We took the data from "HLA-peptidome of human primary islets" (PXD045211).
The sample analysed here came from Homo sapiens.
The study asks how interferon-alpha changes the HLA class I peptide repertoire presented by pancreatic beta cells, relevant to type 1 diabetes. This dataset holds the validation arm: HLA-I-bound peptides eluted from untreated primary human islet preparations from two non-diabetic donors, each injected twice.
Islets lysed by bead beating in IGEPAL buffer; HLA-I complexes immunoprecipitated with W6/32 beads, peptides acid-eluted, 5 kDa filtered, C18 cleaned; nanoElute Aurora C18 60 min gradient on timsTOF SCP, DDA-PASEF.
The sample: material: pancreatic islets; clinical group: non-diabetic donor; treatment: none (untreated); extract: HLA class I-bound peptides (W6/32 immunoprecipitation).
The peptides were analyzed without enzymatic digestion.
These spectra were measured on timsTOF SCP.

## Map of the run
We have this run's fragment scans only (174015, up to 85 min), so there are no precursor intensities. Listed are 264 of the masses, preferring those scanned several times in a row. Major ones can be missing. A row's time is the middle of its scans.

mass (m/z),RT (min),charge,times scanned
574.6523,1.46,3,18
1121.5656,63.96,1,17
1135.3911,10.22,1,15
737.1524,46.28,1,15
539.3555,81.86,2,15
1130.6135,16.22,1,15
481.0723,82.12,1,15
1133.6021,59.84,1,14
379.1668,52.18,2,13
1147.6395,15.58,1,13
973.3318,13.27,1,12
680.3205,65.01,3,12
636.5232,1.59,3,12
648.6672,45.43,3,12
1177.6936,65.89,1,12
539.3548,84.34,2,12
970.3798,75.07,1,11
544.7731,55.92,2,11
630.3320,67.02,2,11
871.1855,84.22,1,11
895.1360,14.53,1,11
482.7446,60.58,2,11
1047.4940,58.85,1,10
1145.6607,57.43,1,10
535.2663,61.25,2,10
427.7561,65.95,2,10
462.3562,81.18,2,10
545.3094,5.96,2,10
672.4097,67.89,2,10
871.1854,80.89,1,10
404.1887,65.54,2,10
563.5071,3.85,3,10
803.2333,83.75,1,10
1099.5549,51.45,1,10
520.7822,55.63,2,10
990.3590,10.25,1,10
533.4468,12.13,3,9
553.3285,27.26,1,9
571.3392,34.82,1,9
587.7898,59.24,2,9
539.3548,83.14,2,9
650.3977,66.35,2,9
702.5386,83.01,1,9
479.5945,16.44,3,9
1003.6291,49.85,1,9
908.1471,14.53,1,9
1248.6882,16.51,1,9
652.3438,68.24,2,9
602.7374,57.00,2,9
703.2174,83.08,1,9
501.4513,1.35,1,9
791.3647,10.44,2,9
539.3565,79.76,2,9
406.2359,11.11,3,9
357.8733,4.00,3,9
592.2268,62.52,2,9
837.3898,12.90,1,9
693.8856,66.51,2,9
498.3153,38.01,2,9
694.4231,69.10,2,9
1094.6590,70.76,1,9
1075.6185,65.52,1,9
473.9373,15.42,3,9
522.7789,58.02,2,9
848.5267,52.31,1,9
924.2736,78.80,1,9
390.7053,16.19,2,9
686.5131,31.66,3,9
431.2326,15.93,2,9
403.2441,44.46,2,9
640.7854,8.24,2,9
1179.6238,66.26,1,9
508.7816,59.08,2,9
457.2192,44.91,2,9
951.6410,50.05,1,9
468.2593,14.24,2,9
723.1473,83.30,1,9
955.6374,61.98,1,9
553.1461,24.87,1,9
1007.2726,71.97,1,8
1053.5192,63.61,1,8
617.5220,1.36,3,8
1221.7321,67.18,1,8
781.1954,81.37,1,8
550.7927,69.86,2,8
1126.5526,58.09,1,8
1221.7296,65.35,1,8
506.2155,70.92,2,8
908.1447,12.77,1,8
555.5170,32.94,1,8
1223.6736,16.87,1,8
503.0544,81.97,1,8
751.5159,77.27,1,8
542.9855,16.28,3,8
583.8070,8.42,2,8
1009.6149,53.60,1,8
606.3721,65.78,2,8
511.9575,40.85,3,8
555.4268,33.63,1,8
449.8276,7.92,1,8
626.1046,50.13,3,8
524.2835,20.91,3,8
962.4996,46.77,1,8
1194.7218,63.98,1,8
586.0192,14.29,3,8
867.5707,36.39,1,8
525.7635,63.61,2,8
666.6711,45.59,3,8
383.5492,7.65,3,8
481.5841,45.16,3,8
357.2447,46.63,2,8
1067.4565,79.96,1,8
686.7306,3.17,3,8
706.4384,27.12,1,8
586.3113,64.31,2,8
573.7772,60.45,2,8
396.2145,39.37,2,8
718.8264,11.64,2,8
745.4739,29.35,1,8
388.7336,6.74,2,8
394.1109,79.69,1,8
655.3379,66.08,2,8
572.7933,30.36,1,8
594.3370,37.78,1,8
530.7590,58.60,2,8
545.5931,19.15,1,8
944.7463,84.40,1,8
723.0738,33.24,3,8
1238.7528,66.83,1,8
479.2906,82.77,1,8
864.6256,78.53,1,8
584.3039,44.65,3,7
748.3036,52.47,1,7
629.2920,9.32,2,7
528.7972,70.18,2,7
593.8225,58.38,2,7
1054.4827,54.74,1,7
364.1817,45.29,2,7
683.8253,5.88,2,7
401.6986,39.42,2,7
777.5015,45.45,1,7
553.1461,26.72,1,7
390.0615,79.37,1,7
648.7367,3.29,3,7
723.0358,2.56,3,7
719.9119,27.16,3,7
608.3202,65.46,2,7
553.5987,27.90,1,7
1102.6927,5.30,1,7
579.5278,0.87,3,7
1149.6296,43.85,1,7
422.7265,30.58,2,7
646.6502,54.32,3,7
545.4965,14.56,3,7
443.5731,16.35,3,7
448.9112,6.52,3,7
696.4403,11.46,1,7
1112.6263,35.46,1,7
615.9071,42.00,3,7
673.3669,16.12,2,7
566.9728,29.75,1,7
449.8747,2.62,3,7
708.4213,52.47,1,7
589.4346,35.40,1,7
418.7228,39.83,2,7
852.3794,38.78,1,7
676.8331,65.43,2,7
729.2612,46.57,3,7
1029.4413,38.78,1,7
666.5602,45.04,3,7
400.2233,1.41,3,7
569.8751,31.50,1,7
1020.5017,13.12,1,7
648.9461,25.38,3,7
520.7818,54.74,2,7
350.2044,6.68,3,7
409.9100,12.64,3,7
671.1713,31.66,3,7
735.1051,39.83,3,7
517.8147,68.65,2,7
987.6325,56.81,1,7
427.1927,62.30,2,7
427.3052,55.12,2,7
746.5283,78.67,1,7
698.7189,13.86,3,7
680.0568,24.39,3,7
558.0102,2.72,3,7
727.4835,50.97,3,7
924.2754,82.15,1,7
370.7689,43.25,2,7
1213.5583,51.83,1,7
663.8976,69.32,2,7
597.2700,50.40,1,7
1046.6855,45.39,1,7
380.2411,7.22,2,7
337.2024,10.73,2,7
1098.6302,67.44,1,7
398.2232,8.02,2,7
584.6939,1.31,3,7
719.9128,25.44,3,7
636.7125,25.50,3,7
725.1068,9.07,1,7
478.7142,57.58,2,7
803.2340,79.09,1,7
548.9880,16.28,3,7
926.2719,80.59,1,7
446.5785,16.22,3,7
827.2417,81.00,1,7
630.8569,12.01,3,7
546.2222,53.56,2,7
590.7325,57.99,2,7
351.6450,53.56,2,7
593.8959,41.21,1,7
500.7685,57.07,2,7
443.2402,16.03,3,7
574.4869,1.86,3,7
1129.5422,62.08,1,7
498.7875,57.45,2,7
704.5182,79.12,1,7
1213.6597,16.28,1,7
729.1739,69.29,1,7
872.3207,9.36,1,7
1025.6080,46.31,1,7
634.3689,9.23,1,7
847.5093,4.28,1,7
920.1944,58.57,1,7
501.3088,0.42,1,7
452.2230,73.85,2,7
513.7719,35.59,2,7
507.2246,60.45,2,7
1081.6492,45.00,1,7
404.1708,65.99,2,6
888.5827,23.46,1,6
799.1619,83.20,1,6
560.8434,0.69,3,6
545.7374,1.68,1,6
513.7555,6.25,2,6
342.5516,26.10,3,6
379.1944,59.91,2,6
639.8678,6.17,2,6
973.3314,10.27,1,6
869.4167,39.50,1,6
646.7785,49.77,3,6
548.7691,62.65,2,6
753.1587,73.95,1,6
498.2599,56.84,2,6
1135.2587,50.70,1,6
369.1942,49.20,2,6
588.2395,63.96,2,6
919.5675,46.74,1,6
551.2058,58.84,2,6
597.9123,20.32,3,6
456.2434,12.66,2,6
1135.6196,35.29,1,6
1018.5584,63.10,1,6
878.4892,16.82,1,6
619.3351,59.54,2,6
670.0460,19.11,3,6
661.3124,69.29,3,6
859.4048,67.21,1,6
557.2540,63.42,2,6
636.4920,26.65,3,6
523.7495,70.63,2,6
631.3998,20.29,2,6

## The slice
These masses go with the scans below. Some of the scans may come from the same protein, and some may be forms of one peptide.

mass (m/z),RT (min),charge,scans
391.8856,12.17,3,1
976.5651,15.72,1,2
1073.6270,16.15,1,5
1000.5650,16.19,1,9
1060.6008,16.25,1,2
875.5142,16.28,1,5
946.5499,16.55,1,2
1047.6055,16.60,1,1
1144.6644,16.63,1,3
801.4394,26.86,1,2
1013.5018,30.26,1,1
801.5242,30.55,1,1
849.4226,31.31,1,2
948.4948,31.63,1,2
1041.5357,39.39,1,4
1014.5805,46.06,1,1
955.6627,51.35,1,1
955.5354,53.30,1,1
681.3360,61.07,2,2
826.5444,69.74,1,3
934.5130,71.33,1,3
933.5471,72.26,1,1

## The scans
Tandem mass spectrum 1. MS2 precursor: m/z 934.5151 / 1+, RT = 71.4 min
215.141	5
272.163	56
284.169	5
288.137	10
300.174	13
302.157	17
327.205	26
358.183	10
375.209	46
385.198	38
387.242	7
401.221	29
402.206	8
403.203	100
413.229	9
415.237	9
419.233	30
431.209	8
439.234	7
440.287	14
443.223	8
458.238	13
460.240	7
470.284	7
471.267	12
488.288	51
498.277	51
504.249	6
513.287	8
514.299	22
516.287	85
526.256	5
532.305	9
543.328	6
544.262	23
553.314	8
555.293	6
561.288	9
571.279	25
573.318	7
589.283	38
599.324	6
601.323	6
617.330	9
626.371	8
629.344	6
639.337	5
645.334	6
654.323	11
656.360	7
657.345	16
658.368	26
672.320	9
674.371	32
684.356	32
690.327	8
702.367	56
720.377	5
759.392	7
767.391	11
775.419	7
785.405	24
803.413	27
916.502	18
Peak annotations: y3+ (419.23), y6+ (720.38), b2+ (215.14), b3+ (272.16), b4+ (403.20), b5+ (516.29), b6+ (702.37), b7+ (803.41), y3-H2O+ (401.22), y4-H2O+ (514.30), b4-H2O+ (385.20), b5-H2O+ (498.28), b6-H2O+ (684.36), b7-H2O+ (785.41), a4+ (375.21), a5+ (488.29), a6+ (674.37), a7+ (775.42), parent-H2O+ (916.50), int(WT) (288.14), int(IW) (300.17), int(LGM) (302.16), int(LGMI) (415.24), int(MIW) (431.21)
Hits:
* TLGMIWTI - confident

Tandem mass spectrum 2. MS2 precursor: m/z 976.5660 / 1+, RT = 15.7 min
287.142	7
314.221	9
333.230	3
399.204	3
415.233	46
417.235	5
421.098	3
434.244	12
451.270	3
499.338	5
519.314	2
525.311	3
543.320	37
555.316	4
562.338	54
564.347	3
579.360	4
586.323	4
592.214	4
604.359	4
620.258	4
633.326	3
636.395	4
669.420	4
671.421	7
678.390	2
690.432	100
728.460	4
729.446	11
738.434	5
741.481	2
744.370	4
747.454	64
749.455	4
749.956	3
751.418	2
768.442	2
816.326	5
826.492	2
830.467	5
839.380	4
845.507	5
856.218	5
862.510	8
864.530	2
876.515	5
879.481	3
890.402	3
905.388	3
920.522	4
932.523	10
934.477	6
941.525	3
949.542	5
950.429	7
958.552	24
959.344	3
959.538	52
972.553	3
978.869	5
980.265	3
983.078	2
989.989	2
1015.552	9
Peak annotations: y3+ (287.14), y4+ (415.23), y5+ (543.32), y6+ (671.42), y7+ (728.46), b4+ (434.24), b5+ (562.34), b6+ (690.43), b7+ (747.45), b7-H2O+ (729.45), b8-H2O+ (826.49), parent-H2O+ (958.55), parent-NH3+ (959.54), int(GKK) (314.22)
Hits:
* TFGKKKGPN - confident

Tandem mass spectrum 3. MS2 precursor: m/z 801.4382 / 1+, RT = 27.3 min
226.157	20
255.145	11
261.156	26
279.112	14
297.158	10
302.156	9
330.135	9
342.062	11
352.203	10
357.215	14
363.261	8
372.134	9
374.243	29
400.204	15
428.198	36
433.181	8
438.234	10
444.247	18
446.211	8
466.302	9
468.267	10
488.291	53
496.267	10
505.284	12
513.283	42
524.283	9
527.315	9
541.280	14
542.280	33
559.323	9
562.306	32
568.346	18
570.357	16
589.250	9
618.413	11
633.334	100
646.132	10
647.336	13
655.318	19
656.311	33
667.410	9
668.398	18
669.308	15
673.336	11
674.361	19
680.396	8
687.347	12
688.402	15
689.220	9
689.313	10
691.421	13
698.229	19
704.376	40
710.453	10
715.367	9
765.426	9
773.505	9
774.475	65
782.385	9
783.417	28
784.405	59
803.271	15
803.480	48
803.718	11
Peak annotations: y2+ (261.16), y3+ (374.24), y4+ (505.28), y5+ (562.31), y6+ (633.33), y7+ (704.38), b4+ (297.16), b5+ (428.20), b6+ (541.28), b7+ (655.32), y7-NH3+ (687.35), a5+ (400.20), a6+ (513.28), parent-H2O+ (783.42), parent-NH3+ (784.41), int(GML) (302.16)
Hits:
* PAAGMLNK - confident

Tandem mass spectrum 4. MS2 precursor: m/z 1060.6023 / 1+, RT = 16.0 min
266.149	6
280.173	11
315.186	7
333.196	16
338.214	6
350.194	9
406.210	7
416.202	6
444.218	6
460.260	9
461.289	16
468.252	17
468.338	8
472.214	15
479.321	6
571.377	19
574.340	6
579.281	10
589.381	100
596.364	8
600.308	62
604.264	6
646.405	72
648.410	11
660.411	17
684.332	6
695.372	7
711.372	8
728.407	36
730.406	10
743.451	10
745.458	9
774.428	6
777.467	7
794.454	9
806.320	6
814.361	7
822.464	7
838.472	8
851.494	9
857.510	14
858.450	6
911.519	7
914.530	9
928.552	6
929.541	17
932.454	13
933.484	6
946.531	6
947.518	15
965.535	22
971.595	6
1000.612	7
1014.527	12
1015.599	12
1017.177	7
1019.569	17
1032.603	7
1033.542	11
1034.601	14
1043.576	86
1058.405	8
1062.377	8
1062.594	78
Peak annotations: y5+ (472.21), y6+ (600.31), y7+ (728.41), b3+ (333.20), b4+ (461.29), b5+ (589.38), b6+ (646.41), b7+ (743.45), b8+ (857.51), b9+ (928.55), y7-NH3+ (711.37), b5-H2O+ (571.38), b9-NH3+ (911.52), parent-NH3+ (1043.58)
Hits:
* FGKKKGPNAN - confident

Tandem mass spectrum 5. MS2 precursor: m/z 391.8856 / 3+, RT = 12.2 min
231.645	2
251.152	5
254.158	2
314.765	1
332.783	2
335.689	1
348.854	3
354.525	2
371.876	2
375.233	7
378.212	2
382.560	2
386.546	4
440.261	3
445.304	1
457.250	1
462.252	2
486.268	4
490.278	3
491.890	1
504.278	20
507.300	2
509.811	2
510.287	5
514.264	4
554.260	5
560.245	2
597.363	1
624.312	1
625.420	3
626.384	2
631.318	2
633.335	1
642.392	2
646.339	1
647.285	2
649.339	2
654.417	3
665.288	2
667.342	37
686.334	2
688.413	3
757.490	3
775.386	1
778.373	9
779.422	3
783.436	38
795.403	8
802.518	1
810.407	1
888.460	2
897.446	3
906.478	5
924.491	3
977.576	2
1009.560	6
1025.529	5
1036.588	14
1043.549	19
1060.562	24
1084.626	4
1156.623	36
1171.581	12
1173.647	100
Peak annotations: y3+ (375.23), y4+ (504.28), y5+ (667.34), y6+ (795.40), y7++ (462.25), y8+ (1036.59), b2+ (251.15), b4+ (507.30), b4++ (254.16), b5++ (335.69), y4-H2O+ (486.27), y5-H2O+ (649.34), y6-NH3+ (778.37), y7-NH3+ (906.48), y8-NH3++ (510.29), b4-NH3+ (490.28), b8-NH3+ (1025.53), parent+ (1173.65)
Hits:
* HLKQYERSI - confident

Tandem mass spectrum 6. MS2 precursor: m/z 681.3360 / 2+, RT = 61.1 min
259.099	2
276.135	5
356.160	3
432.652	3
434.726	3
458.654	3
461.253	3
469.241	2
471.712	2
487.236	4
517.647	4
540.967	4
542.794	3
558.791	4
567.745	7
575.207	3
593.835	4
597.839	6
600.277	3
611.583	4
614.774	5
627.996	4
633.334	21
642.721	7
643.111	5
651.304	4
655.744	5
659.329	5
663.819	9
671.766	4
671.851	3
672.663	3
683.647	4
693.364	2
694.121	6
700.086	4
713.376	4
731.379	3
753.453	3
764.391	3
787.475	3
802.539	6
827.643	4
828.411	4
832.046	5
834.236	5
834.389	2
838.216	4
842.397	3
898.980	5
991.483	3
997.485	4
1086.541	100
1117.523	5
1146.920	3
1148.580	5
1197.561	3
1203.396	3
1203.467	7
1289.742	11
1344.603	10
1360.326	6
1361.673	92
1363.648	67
Peak annotations: y3+ (356.16), y4+ (469.24), y5+ (600.28), y7+ (842.40), y9+ (1086.54), b2+ (276.14), b5+ (633.33), y10-NH3+ (1197.56), b2-NH3+ (259.10), parent+ (1361.67), int(PFLEMI) (731.38)
Hits:
* FQPFLEMIHEA - probable

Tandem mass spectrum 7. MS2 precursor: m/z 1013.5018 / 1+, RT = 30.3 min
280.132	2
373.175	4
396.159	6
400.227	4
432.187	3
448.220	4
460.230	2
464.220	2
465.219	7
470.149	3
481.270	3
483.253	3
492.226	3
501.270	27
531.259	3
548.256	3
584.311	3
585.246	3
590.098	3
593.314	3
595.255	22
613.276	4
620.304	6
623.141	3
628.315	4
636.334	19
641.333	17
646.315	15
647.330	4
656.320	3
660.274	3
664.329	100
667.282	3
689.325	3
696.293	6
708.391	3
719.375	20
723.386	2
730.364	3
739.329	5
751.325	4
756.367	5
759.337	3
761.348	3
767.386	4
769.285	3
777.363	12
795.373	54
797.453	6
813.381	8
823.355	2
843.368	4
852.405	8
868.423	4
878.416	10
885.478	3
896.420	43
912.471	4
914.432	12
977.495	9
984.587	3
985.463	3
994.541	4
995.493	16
Peak annotations: y5+ (641.33), y6+ (756.37), y7+ (813.38), y8+ (912.47), b4+ (373.18), b5+ (501.27), b6+ (664.33), b7+ (795.37), b8+ (896.42), y6-NH3+ (739.33), b5-H2O+ (483.25), b6-H2O+ (646.32), b7-H2O+ (777.36), b8-H2O+ (878.42), a6+ (636.33), a7+ (767.39), a8+ (868.42), parent-H2O+ (995.49), int(YMT) (396.16), int(VGDK) (400.23), int(GDKY) (464.22)
Hits:
* TVGDKYMTV - confident

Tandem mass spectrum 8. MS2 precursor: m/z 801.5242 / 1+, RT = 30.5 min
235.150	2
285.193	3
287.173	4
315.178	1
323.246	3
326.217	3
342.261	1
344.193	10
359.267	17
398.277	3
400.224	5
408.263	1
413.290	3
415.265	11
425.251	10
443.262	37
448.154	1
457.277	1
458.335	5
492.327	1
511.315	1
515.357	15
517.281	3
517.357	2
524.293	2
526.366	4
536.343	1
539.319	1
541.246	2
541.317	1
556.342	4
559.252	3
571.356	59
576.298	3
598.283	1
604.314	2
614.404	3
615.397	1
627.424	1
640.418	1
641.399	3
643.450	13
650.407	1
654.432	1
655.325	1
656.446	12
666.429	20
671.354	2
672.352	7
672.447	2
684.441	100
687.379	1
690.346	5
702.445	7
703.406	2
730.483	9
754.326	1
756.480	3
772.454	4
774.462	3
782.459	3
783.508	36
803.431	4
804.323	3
Peak annotations: y3+ (359.27), y4+ (458.34), y5+ (515.36), y6+ (643.45), y7+ (730.48), b3+ (287.17), b4+ (344.19), b5+ (443.26), b6+ (571.36), b7+ (684.44), b5-H2O+ (425.25), b7-H2O+ (666.43), a5+ (415.27), a7+ (656.45), parent-H2O+ (783.51), int(KGV) (285.19), int(GVKL) (398.28), int(KGVK) (413.29)
Hits:
* ASKGVKLV - confident

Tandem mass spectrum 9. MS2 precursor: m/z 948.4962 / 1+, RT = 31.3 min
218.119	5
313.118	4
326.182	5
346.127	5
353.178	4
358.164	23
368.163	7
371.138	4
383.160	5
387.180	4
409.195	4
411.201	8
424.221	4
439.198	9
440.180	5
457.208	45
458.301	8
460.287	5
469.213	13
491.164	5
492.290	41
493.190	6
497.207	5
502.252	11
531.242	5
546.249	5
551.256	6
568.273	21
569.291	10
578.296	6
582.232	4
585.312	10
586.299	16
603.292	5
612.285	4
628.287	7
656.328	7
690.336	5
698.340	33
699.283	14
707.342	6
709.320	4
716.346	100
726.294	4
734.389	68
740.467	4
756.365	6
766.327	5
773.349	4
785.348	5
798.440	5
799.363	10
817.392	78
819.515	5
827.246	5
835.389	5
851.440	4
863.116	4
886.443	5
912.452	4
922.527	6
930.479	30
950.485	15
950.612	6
Peak annotations: y4+ (492.29), y7+ (734.39), b5+ (457.21), b6+ (585.31), b7+ (716.35), b8+ (817.39), b4-H2O+ (368.16), b5-H2O+ (439.20), b5-NH3+ (440.18), b6-NH3+ (568.27), b7-H2O+ (698.34), parent-H2O+ (930.48)
Hits:
* VDGNAKMTL - confident

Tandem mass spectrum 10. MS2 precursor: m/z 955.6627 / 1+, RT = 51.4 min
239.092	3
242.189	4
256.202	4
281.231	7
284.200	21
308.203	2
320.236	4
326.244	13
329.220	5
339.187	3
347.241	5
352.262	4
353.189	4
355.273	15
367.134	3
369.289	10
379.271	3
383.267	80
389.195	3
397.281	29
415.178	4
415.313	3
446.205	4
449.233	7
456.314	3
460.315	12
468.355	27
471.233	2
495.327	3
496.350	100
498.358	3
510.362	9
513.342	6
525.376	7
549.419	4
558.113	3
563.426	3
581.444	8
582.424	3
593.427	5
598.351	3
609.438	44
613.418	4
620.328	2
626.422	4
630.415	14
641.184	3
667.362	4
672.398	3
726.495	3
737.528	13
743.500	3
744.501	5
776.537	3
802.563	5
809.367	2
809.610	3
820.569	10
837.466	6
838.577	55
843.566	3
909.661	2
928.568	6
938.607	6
Peak annotations: y4+ (460.32), y6+ (630.42), y7+ (743.50), b3+ (326.24), b4+ (383.27), b5+ (496.35), b6+ (609.44), b7+ (737.53), b8+ (838.58), y3-H2O+ (329.22), b8-H2O+ (820.57), a4+ (355.27), a5+ (468.36), a6+ (581.44), int(IK) (242.19), int(IGI) (284.20), int(IGII) (397.28), int(IIKT) (456.31)
Hits:
* IVIGIIKTV - confident

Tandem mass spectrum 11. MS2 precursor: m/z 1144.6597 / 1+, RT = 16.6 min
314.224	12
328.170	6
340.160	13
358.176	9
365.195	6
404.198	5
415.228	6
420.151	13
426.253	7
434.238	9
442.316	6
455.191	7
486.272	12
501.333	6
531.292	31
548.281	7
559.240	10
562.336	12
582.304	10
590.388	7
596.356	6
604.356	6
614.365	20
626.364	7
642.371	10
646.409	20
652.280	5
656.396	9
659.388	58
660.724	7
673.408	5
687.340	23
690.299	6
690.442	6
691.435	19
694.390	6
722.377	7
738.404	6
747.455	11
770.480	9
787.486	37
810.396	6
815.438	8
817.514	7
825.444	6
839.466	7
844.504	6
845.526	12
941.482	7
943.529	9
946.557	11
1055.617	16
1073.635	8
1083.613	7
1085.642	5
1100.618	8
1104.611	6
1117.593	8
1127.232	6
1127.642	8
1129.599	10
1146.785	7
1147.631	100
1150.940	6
Peak annotations: y4+ (358.18), y5+ (486.27), y6+ (614.37), y9+ (946.56), b5+ (531.29), b6+ (659.39), b7+ (787.49), b8+ (844.50), b10+ (1055.62), y4-H2O+ (340.16), b6-NH3+ (642.37), b7-NH3+ (770.48), parent-NH3+ (1127.64), int(GKK) (314.22), int(TFGK) (434.24), int(GKKK) (442.32)
Hits:
* PTFGKKKGPNA - probable

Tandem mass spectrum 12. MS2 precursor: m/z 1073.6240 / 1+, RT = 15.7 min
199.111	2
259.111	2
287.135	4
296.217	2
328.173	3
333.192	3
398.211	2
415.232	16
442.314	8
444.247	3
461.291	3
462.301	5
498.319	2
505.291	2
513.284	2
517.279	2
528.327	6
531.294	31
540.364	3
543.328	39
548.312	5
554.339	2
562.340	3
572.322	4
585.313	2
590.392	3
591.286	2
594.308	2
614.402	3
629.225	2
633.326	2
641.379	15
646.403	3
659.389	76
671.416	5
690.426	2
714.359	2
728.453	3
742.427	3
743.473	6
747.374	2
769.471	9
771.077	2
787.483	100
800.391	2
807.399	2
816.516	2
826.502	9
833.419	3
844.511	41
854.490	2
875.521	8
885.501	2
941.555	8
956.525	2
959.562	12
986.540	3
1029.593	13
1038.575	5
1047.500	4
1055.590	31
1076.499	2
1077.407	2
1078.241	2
Relative to scan 11, the neutral mass is about 71.04 Da lighter. Recurring here: that scan's b5+, b6+, b7+ and b8+. Moved by the same mass: scan 11's y4+ to 287.14 (y3+ here), y5+ to 415.23 (y4+ here), y6+ to 543.33 (y5+ here), y9+ to 875.52 (y8+ here).
Peak annotations: y3+ (287.14), y4+ (415.23), y5+ (543.33), y6+ (671.42), y7+ (728.45), y8+ (875.52), b2+ (199.11), b5+ (531.29), b6+ (659.39), b7+ (787.48), b8+ (844.51), b9+ (941.56), b5-H2O+ (513.28), b6-H2O+ (641.38), b7-H2O+ (769.47), b8-H2O+ (826.50), a8+ (816.52), parent-H2O+ (1055.59), int(FGK) (333.19), int(GKKK) (442.31), int(FGKK) (461.29)
Hits:
* PTFGKKKGPN - confident

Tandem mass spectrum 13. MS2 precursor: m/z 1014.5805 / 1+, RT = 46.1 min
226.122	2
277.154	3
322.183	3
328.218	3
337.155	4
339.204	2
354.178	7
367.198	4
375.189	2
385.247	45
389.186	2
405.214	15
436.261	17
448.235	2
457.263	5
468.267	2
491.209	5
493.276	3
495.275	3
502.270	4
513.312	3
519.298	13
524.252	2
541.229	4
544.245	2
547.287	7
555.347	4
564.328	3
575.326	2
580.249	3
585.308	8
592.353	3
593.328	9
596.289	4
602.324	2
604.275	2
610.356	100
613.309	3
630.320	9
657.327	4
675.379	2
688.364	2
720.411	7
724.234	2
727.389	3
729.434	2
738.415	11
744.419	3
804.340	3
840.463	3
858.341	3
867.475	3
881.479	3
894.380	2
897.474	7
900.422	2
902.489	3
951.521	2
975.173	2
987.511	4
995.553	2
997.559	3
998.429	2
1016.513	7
Peak annotations: y4+ (385.25), y5+ (513.31), y6+ (610.36), y7+ (738.42), b2+ (277.15), b3+ (405.21), b4+ (502.27), b5+ (630.32), b6+ (727.39), b7+ (840.46), b8+ (897.47), y6-NH3+ (593.33), b5-NH3+ (613.31), a5+ (602.32), parent-NH3+ (997.56), int(QP) (226.12), int(IQP) (339.20), int(QPQ) (354.18), int(PQPL) (436.26), int(PQPLG) (493.28)
Hits:
* YIQPQPLGV - confident

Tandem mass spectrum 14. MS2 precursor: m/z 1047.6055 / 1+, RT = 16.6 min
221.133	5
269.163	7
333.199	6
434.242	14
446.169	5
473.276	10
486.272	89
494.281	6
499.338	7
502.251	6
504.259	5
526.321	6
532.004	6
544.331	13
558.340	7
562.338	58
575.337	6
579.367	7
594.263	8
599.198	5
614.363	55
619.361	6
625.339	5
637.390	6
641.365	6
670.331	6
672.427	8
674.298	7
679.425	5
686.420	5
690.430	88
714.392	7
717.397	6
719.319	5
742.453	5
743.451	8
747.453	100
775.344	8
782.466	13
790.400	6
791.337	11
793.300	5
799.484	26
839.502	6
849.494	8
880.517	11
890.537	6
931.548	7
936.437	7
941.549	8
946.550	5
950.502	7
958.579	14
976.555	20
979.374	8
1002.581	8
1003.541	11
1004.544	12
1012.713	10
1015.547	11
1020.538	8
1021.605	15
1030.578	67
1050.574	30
Against scan 2, this peptide measures about 71.04 Da heavier. Recurring here: that scan's b4+, b5+, b6+ and b7+. Moved by the same mass: scan 2's y4+ to 486.27 (y5+ here), y5+ to 614.36 (y6+ here), y6+ to 742.45 (y7+ here), y7+ to 799.48 (y8+ here).
Peak annotations: y5+ (486.27), y6+ (614.36), y7+ (742.45), y8+ (799.48), y9+ (946.55), b4+ (434.24), b5+ (562.34), b6+ (690.43), b7+ (747.45), y8-NH3+ (782.47), b5-H2O+ (544.33), b6-H2O+ (672.43), a2+ (221.13), parent-NH3+ (1030.58), int(FGK) (333.20)
Hits:
* TFGKKKGPNA - confident

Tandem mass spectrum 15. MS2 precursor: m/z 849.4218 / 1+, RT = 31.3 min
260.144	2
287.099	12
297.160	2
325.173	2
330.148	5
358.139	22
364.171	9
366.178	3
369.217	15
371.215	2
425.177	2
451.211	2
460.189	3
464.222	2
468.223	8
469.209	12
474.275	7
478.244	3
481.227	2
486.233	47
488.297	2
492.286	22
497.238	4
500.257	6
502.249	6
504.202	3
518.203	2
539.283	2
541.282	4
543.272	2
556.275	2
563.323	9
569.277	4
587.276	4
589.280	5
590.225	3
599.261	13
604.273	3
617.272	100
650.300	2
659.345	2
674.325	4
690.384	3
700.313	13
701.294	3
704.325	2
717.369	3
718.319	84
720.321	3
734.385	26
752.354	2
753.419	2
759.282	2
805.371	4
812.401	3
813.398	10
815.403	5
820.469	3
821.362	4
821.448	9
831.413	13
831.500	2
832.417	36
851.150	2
Relative to scan 9, this peptide measures about 99.07 Da lighter. Shared peaks include scan 9's y4+ and y7+. Moved by the same mass: that scan's b5+ to 358.14 (b4+ here), b6+ to 486.23 (b5+ here), b7+ to 617.27 (b6+ here), b8+ to 718.32 (b7+ here).
Peak annotations: y4+ (492.29), y5+ (563.32), y7+ (734.39), b3+ (287.10), b4+ (358.14), b5+ (486.23), b6+ (617.27), b7+ (718.32), y4-H2O+ (474.28), b5-H2O+ (468.22), b5-NH3+ (469.21), b6-H2O+ (599.26), b7-H2O+ (700.31), b7-NH3+ (701.29), a6+ (589.28), int(KM) (260.14)
Hits:
* DGNAKMTL - confident

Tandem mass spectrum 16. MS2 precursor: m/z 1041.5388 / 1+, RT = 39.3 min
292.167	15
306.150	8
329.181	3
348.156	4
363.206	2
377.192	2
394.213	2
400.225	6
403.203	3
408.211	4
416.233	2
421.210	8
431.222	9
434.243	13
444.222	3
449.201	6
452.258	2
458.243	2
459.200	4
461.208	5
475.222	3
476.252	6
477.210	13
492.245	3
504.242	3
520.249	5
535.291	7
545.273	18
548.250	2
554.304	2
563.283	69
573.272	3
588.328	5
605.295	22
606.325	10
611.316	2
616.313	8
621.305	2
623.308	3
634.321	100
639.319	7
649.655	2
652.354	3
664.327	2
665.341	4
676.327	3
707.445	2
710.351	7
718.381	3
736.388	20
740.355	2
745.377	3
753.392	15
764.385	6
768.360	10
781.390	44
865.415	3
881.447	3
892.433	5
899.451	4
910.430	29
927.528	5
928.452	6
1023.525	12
Peak annotations: y3+ (408.21), y6+ (736.39), y7+ (899.45), b4+ (434.24), b5+ (563.28), b6+ (634.32), b7+ (781.39), b8+ (910.43), y6-H2O+ (718.38), y7-H2O+ (881.45), b4-H2O+ (416.23), b5-H2O+ (545.27), b6-H2O+ (616.31), a5+ (535.29), a6+ (606.33), a7+ (753.39), parent-H2O+ (1023.53), int(YK) (292.17), int(KEA) (329.18), int(EAF) (348.16), int(AYK) (363.21), int(YKE-H2O) (403.20), int(YKE) (421.21), int(KEAF) (476.25), int(AYKE) (492.25)
Hits:
* AAYKEAFEI - confident

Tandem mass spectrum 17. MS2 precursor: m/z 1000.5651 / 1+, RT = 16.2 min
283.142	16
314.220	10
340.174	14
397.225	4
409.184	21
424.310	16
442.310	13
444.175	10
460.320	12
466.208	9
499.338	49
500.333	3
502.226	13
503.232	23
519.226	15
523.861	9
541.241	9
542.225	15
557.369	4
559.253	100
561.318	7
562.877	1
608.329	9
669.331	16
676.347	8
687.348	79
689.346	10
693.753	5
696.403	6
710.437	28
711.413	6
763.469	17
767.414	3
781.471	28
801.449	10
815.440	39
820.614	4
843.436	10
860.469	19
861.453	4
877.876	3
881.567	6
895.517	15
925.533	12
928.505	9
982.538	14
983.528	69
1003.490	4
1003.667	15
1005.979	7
Peak annotations: y5+ (502.23), y6+ (559.25), y7+ (687.35), y8+ (815.44), b3+ (314.22), b4+ (442.31), b5+ (499.34), b7+ (710.44), b8+ (781.47), b9+ (895.52), y6-H2O+ (541.24), y6-NH3+ (542.23), y7-H2O+ (669.33), y9-H2O+ (925.53), b8-H2O+ (763.47), parent-H2O+ (982.54), parent-NH3+ (983.53), int(PNA) (283.14), int(KGPN) (397.23), b5+ M+1 (500.33)
Hits:
* GKKKGPNANS - confident

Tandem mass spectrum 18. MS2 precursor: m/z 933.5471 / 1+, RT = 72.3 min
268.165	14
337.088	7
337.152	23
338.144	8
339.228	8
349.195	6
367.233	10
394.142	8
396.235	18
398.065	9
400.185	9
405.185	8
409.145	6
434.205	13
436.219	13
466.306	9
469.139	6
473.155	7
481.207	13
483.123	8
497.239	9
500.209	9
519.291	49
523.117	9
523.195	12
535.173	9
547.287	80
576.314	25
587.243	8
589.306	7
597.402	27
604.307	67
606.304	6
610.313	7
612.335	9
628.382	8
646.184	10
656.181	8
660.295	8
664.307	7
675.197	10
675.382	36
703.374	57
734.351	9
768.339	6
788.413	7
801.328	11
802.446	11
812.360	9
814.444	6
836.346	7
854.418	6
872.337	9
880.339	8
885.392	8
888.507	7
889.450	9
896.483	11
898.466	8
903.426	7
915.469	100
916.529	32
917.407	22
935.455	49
Peak annotations: y6+ (597.40), b3+ (337.15), b4+ (434.21), b5+ (547.29), b6+ (604.31), b7+ (703.37), b8+ (802.45), a5+ (519.29), a6+ (576.31), a7+ (675.38), parent-NH3+ (916.53), int(PLG) (268.17), int(PLGV) (367.23), int(PLGVV) (466.31)
Hits:
* (pyro)-QPQPLGVVL - confident

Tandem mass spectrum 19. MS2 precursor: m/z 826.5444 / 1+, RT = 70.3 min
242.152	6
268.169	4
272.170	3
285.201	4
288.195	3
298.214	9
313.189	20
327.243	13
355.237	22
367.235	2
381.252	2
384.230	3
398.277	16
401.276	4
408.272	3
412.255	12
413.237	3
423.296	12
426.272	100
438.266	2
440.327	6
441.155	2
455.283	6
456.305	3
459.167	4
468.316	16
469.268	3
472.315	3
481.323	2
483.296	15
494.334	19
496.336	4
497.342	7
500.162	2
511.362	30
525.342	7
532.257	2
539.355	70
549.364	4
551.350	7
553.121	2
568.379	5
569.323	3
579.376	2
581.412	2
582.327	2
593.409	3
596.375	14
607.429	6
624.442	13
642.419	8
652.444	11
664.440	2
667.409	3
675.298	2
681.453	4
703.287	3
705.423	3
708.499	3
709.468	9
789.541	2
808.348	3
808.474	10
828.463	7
Peak annotations: y3+ (288.20), y4+ (401.28), y5+ (472.32), y7+ (642.42), b3+ (242.15), b4+ (355.24), b5+ (426.27), b6+ (539.36), b7+ (652.44), b8+ (709.47), b5-H2O+ (408.27), a4+ (327.24), a5+ (398.28), a6+ (511.36), a7+ (624.44), int(LAL) (298.21), int(AGLA) (313.19)
Hits:
* LAGLALLGV - unlikely
* AILGAILGV - unlikely
* ALGLAIGLV - unlikely
* VLAAAIGLV - unlikely
Another sequence also explains some of the peaks.

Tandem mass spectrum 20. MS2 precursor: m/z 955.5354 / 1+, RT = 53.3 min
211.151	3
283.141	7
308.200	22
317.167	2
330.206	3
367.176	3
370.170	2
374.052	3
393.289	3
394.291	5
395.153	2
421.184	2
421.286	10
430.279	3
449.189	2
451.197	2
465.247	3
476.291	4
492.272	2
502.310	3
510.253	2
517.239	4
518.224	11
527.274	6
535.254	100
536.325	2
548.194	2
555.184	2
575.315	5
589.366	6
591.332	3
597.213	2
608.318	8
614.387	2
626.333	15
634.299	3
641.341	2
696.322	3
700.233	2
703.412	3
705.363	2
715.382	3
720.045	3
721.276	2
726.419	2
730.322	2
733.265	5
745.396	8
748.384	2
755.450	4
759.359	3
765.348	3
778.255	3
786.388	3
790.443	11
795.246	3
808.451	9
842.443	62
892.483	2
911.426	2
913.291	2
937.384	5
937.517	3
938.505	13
Peak annotations: y3+ (367.18), y5+ (535.25), y7+ (745.40), y8+ (842.44), b2+ (211.15), b3+ (308.20), b4+ (421.29), b6+ (589.37), b7+ (703.41), b8+ (790.44), y4-NH3+ (421.18), y5-H2O+ (517.24), y5-NH3+ (518.22), a4+ (393.29), parent-H2O+ (937.52), parent-NH3+ (938.51), int(PAN) (283.14), int(PANS) (370.17), int(PPIPA) (476.29)
Hits:
* LPPIPANSF - confident

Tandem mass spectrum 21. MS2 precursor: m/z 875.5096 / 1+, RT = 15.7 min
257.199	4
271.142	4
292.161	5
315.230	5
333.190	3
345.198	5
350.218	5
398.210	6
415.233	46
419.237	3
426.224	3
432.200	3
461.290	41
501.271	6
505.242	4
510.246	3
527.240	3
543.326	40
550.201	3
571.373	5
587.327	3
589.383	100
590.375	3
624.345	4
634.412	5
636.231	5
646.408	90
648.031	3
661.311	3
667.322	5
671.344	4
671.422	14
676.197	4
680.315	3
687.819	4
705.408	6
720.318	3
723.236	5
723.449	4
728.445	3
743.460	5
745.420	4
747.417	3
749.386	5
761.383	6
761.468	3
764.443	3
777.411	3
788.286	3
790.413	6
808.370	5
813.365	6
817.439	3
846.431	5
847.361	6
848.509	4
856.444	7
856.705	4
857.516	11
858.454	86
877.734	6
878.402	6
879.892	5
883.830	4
Against scan 2, the neutral mass is about 101.06 Da lighter. Shared peaks include scan 2's y4+, y5+, y6+ and y7+. Shifted by that mass: scan 2's b4+ to 333.19 (b3+ here), b5+ to 461.29 (b4+ here), b6+ to 589.38 (b5+ here), b7+ to 646.41 (b6+ here).
Peak annotations: y4+ (415.23), y5+ (543.33), y6+ (671.42), y7+ (728.45), b3+ (333.19), b4+ (461.29), b5+ (589.38), b6+ (646.41), b7+ (743.46), y4-NH3+ (398.21), b5-H2O+ (571.37), int(KK) (257.20)
Hits:
* FGKKKGPN - probable

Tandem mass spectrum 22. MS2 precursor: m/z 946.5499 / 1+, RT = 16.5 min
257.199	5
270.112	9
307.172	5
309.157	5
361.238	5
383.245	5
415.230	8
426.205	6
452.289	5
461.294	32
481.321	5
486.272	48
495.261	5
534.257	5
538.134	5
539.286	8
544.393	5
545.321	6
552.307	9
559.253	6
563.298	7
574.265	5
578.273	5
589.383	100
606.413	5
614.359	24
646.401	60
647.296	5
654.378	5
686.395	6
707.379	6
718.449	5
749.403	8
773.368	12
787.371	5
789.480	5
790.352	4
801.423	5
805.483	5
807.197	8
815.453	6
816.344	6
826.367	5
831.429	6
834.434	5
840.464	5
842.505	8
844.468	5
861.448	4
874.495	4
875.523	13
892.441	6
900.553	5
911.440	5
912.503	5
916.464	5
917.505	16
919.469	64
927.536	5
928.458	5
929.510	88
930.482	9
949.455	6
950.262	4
Relative to scan 21, the neutral mass is about 71.04 Da heavier. Shared peaks include scan 21's b4+, b5+ and b6+. Shifted by that mass: scan 21's y4+ to 486.27 (y5+ here), y5+ to 614.36 (y6+ here).
Peak annotations: y5+ (486.27), y6+ (614.36), b4+ (461.29), b5+ (589.38), b6+ (646.40), b8-NH3+ (840.46), parent-NH3+ (929.51), int(KK) (257.20)
Hits:
* FGKKKGPNA - probable

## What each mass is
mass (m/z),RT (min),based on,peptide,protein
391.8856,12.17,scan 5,HLKQYERSI,ACTN4
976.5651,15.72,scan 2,TFGKKKGPN,FAU
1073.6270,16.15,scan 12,PTFGKKKGPN,FAU
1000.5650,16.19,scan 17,GKKKGPNANS,FAU
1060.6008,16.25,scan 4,FGKKKGPNAN,FAU
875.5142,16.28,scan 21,FGKKKGPN,FAU
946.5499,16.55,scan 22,FGKKKGPNA,FAU
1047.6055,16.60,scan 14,TFGKKKGPNA,FAU
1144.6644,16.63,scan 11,PTFGKKKGPNA,FAU
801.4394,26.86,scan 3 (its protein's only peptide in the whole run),PAAGMLNK,KLHL18 (rests on one peptide)
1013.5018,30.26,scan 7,TVGDKYMTV,GUCY1B1
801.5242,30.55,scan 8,ASKGVKLV,ACTN4 (or a close relative)
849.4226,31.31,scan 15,DGNAKMTL,ACTN4
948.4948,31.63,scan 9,VDGNAKMTL,ACTN4
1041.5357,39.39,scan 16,AAYKEAFEI,YWHAH
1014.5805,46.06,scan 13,YIQPQPLGV,ALDH3A2
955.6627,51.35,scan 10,IVIGIIKTV,GUCY1B1
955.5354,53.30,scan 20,LPPIPANSF,RPAP3
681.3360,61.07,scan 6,FQPFLEMIHEA,CLU
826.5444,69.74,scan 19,LAGLALLGV (only a guess),-
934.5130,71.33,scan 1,TLGMIWTI,ACTN4 (or a close relative)
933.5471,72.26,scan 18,(pyro)-QPQPLGVVL,ALDH3A2

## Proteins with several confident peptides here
- Scans 1, 5, 8, 9 and 15: 5 peptides of Alpha-actinin-4 (ACTN4, O43707). These scans cover residues 120-127, 135-149 and 689-697 of its 911 residues. 2 of the peptides could also come from a close relative.
- Scans 2, 4, 11, 12, 14, 17, 21 and 22: 8 peptides of Ubiquitin-like FUBI-ribosomal protein eS30 fusion protein (FAU, P62861). These scans cover residues 121-133 of its 133 residues.
- Scans 7 and 10: 2 peptides of Guanylate cyclase soluble subunit beta-1 (GUCY1B1, Q02153). These scans cover residues 145-153 and 474-482 of its 619 residues.
- Scans 13 and 18: 2 peptides of Aldehyde dehydrogenase family 3 member A2 (ALDH3A2, P51648). These scans cover residues 96-106 of its 485 residues.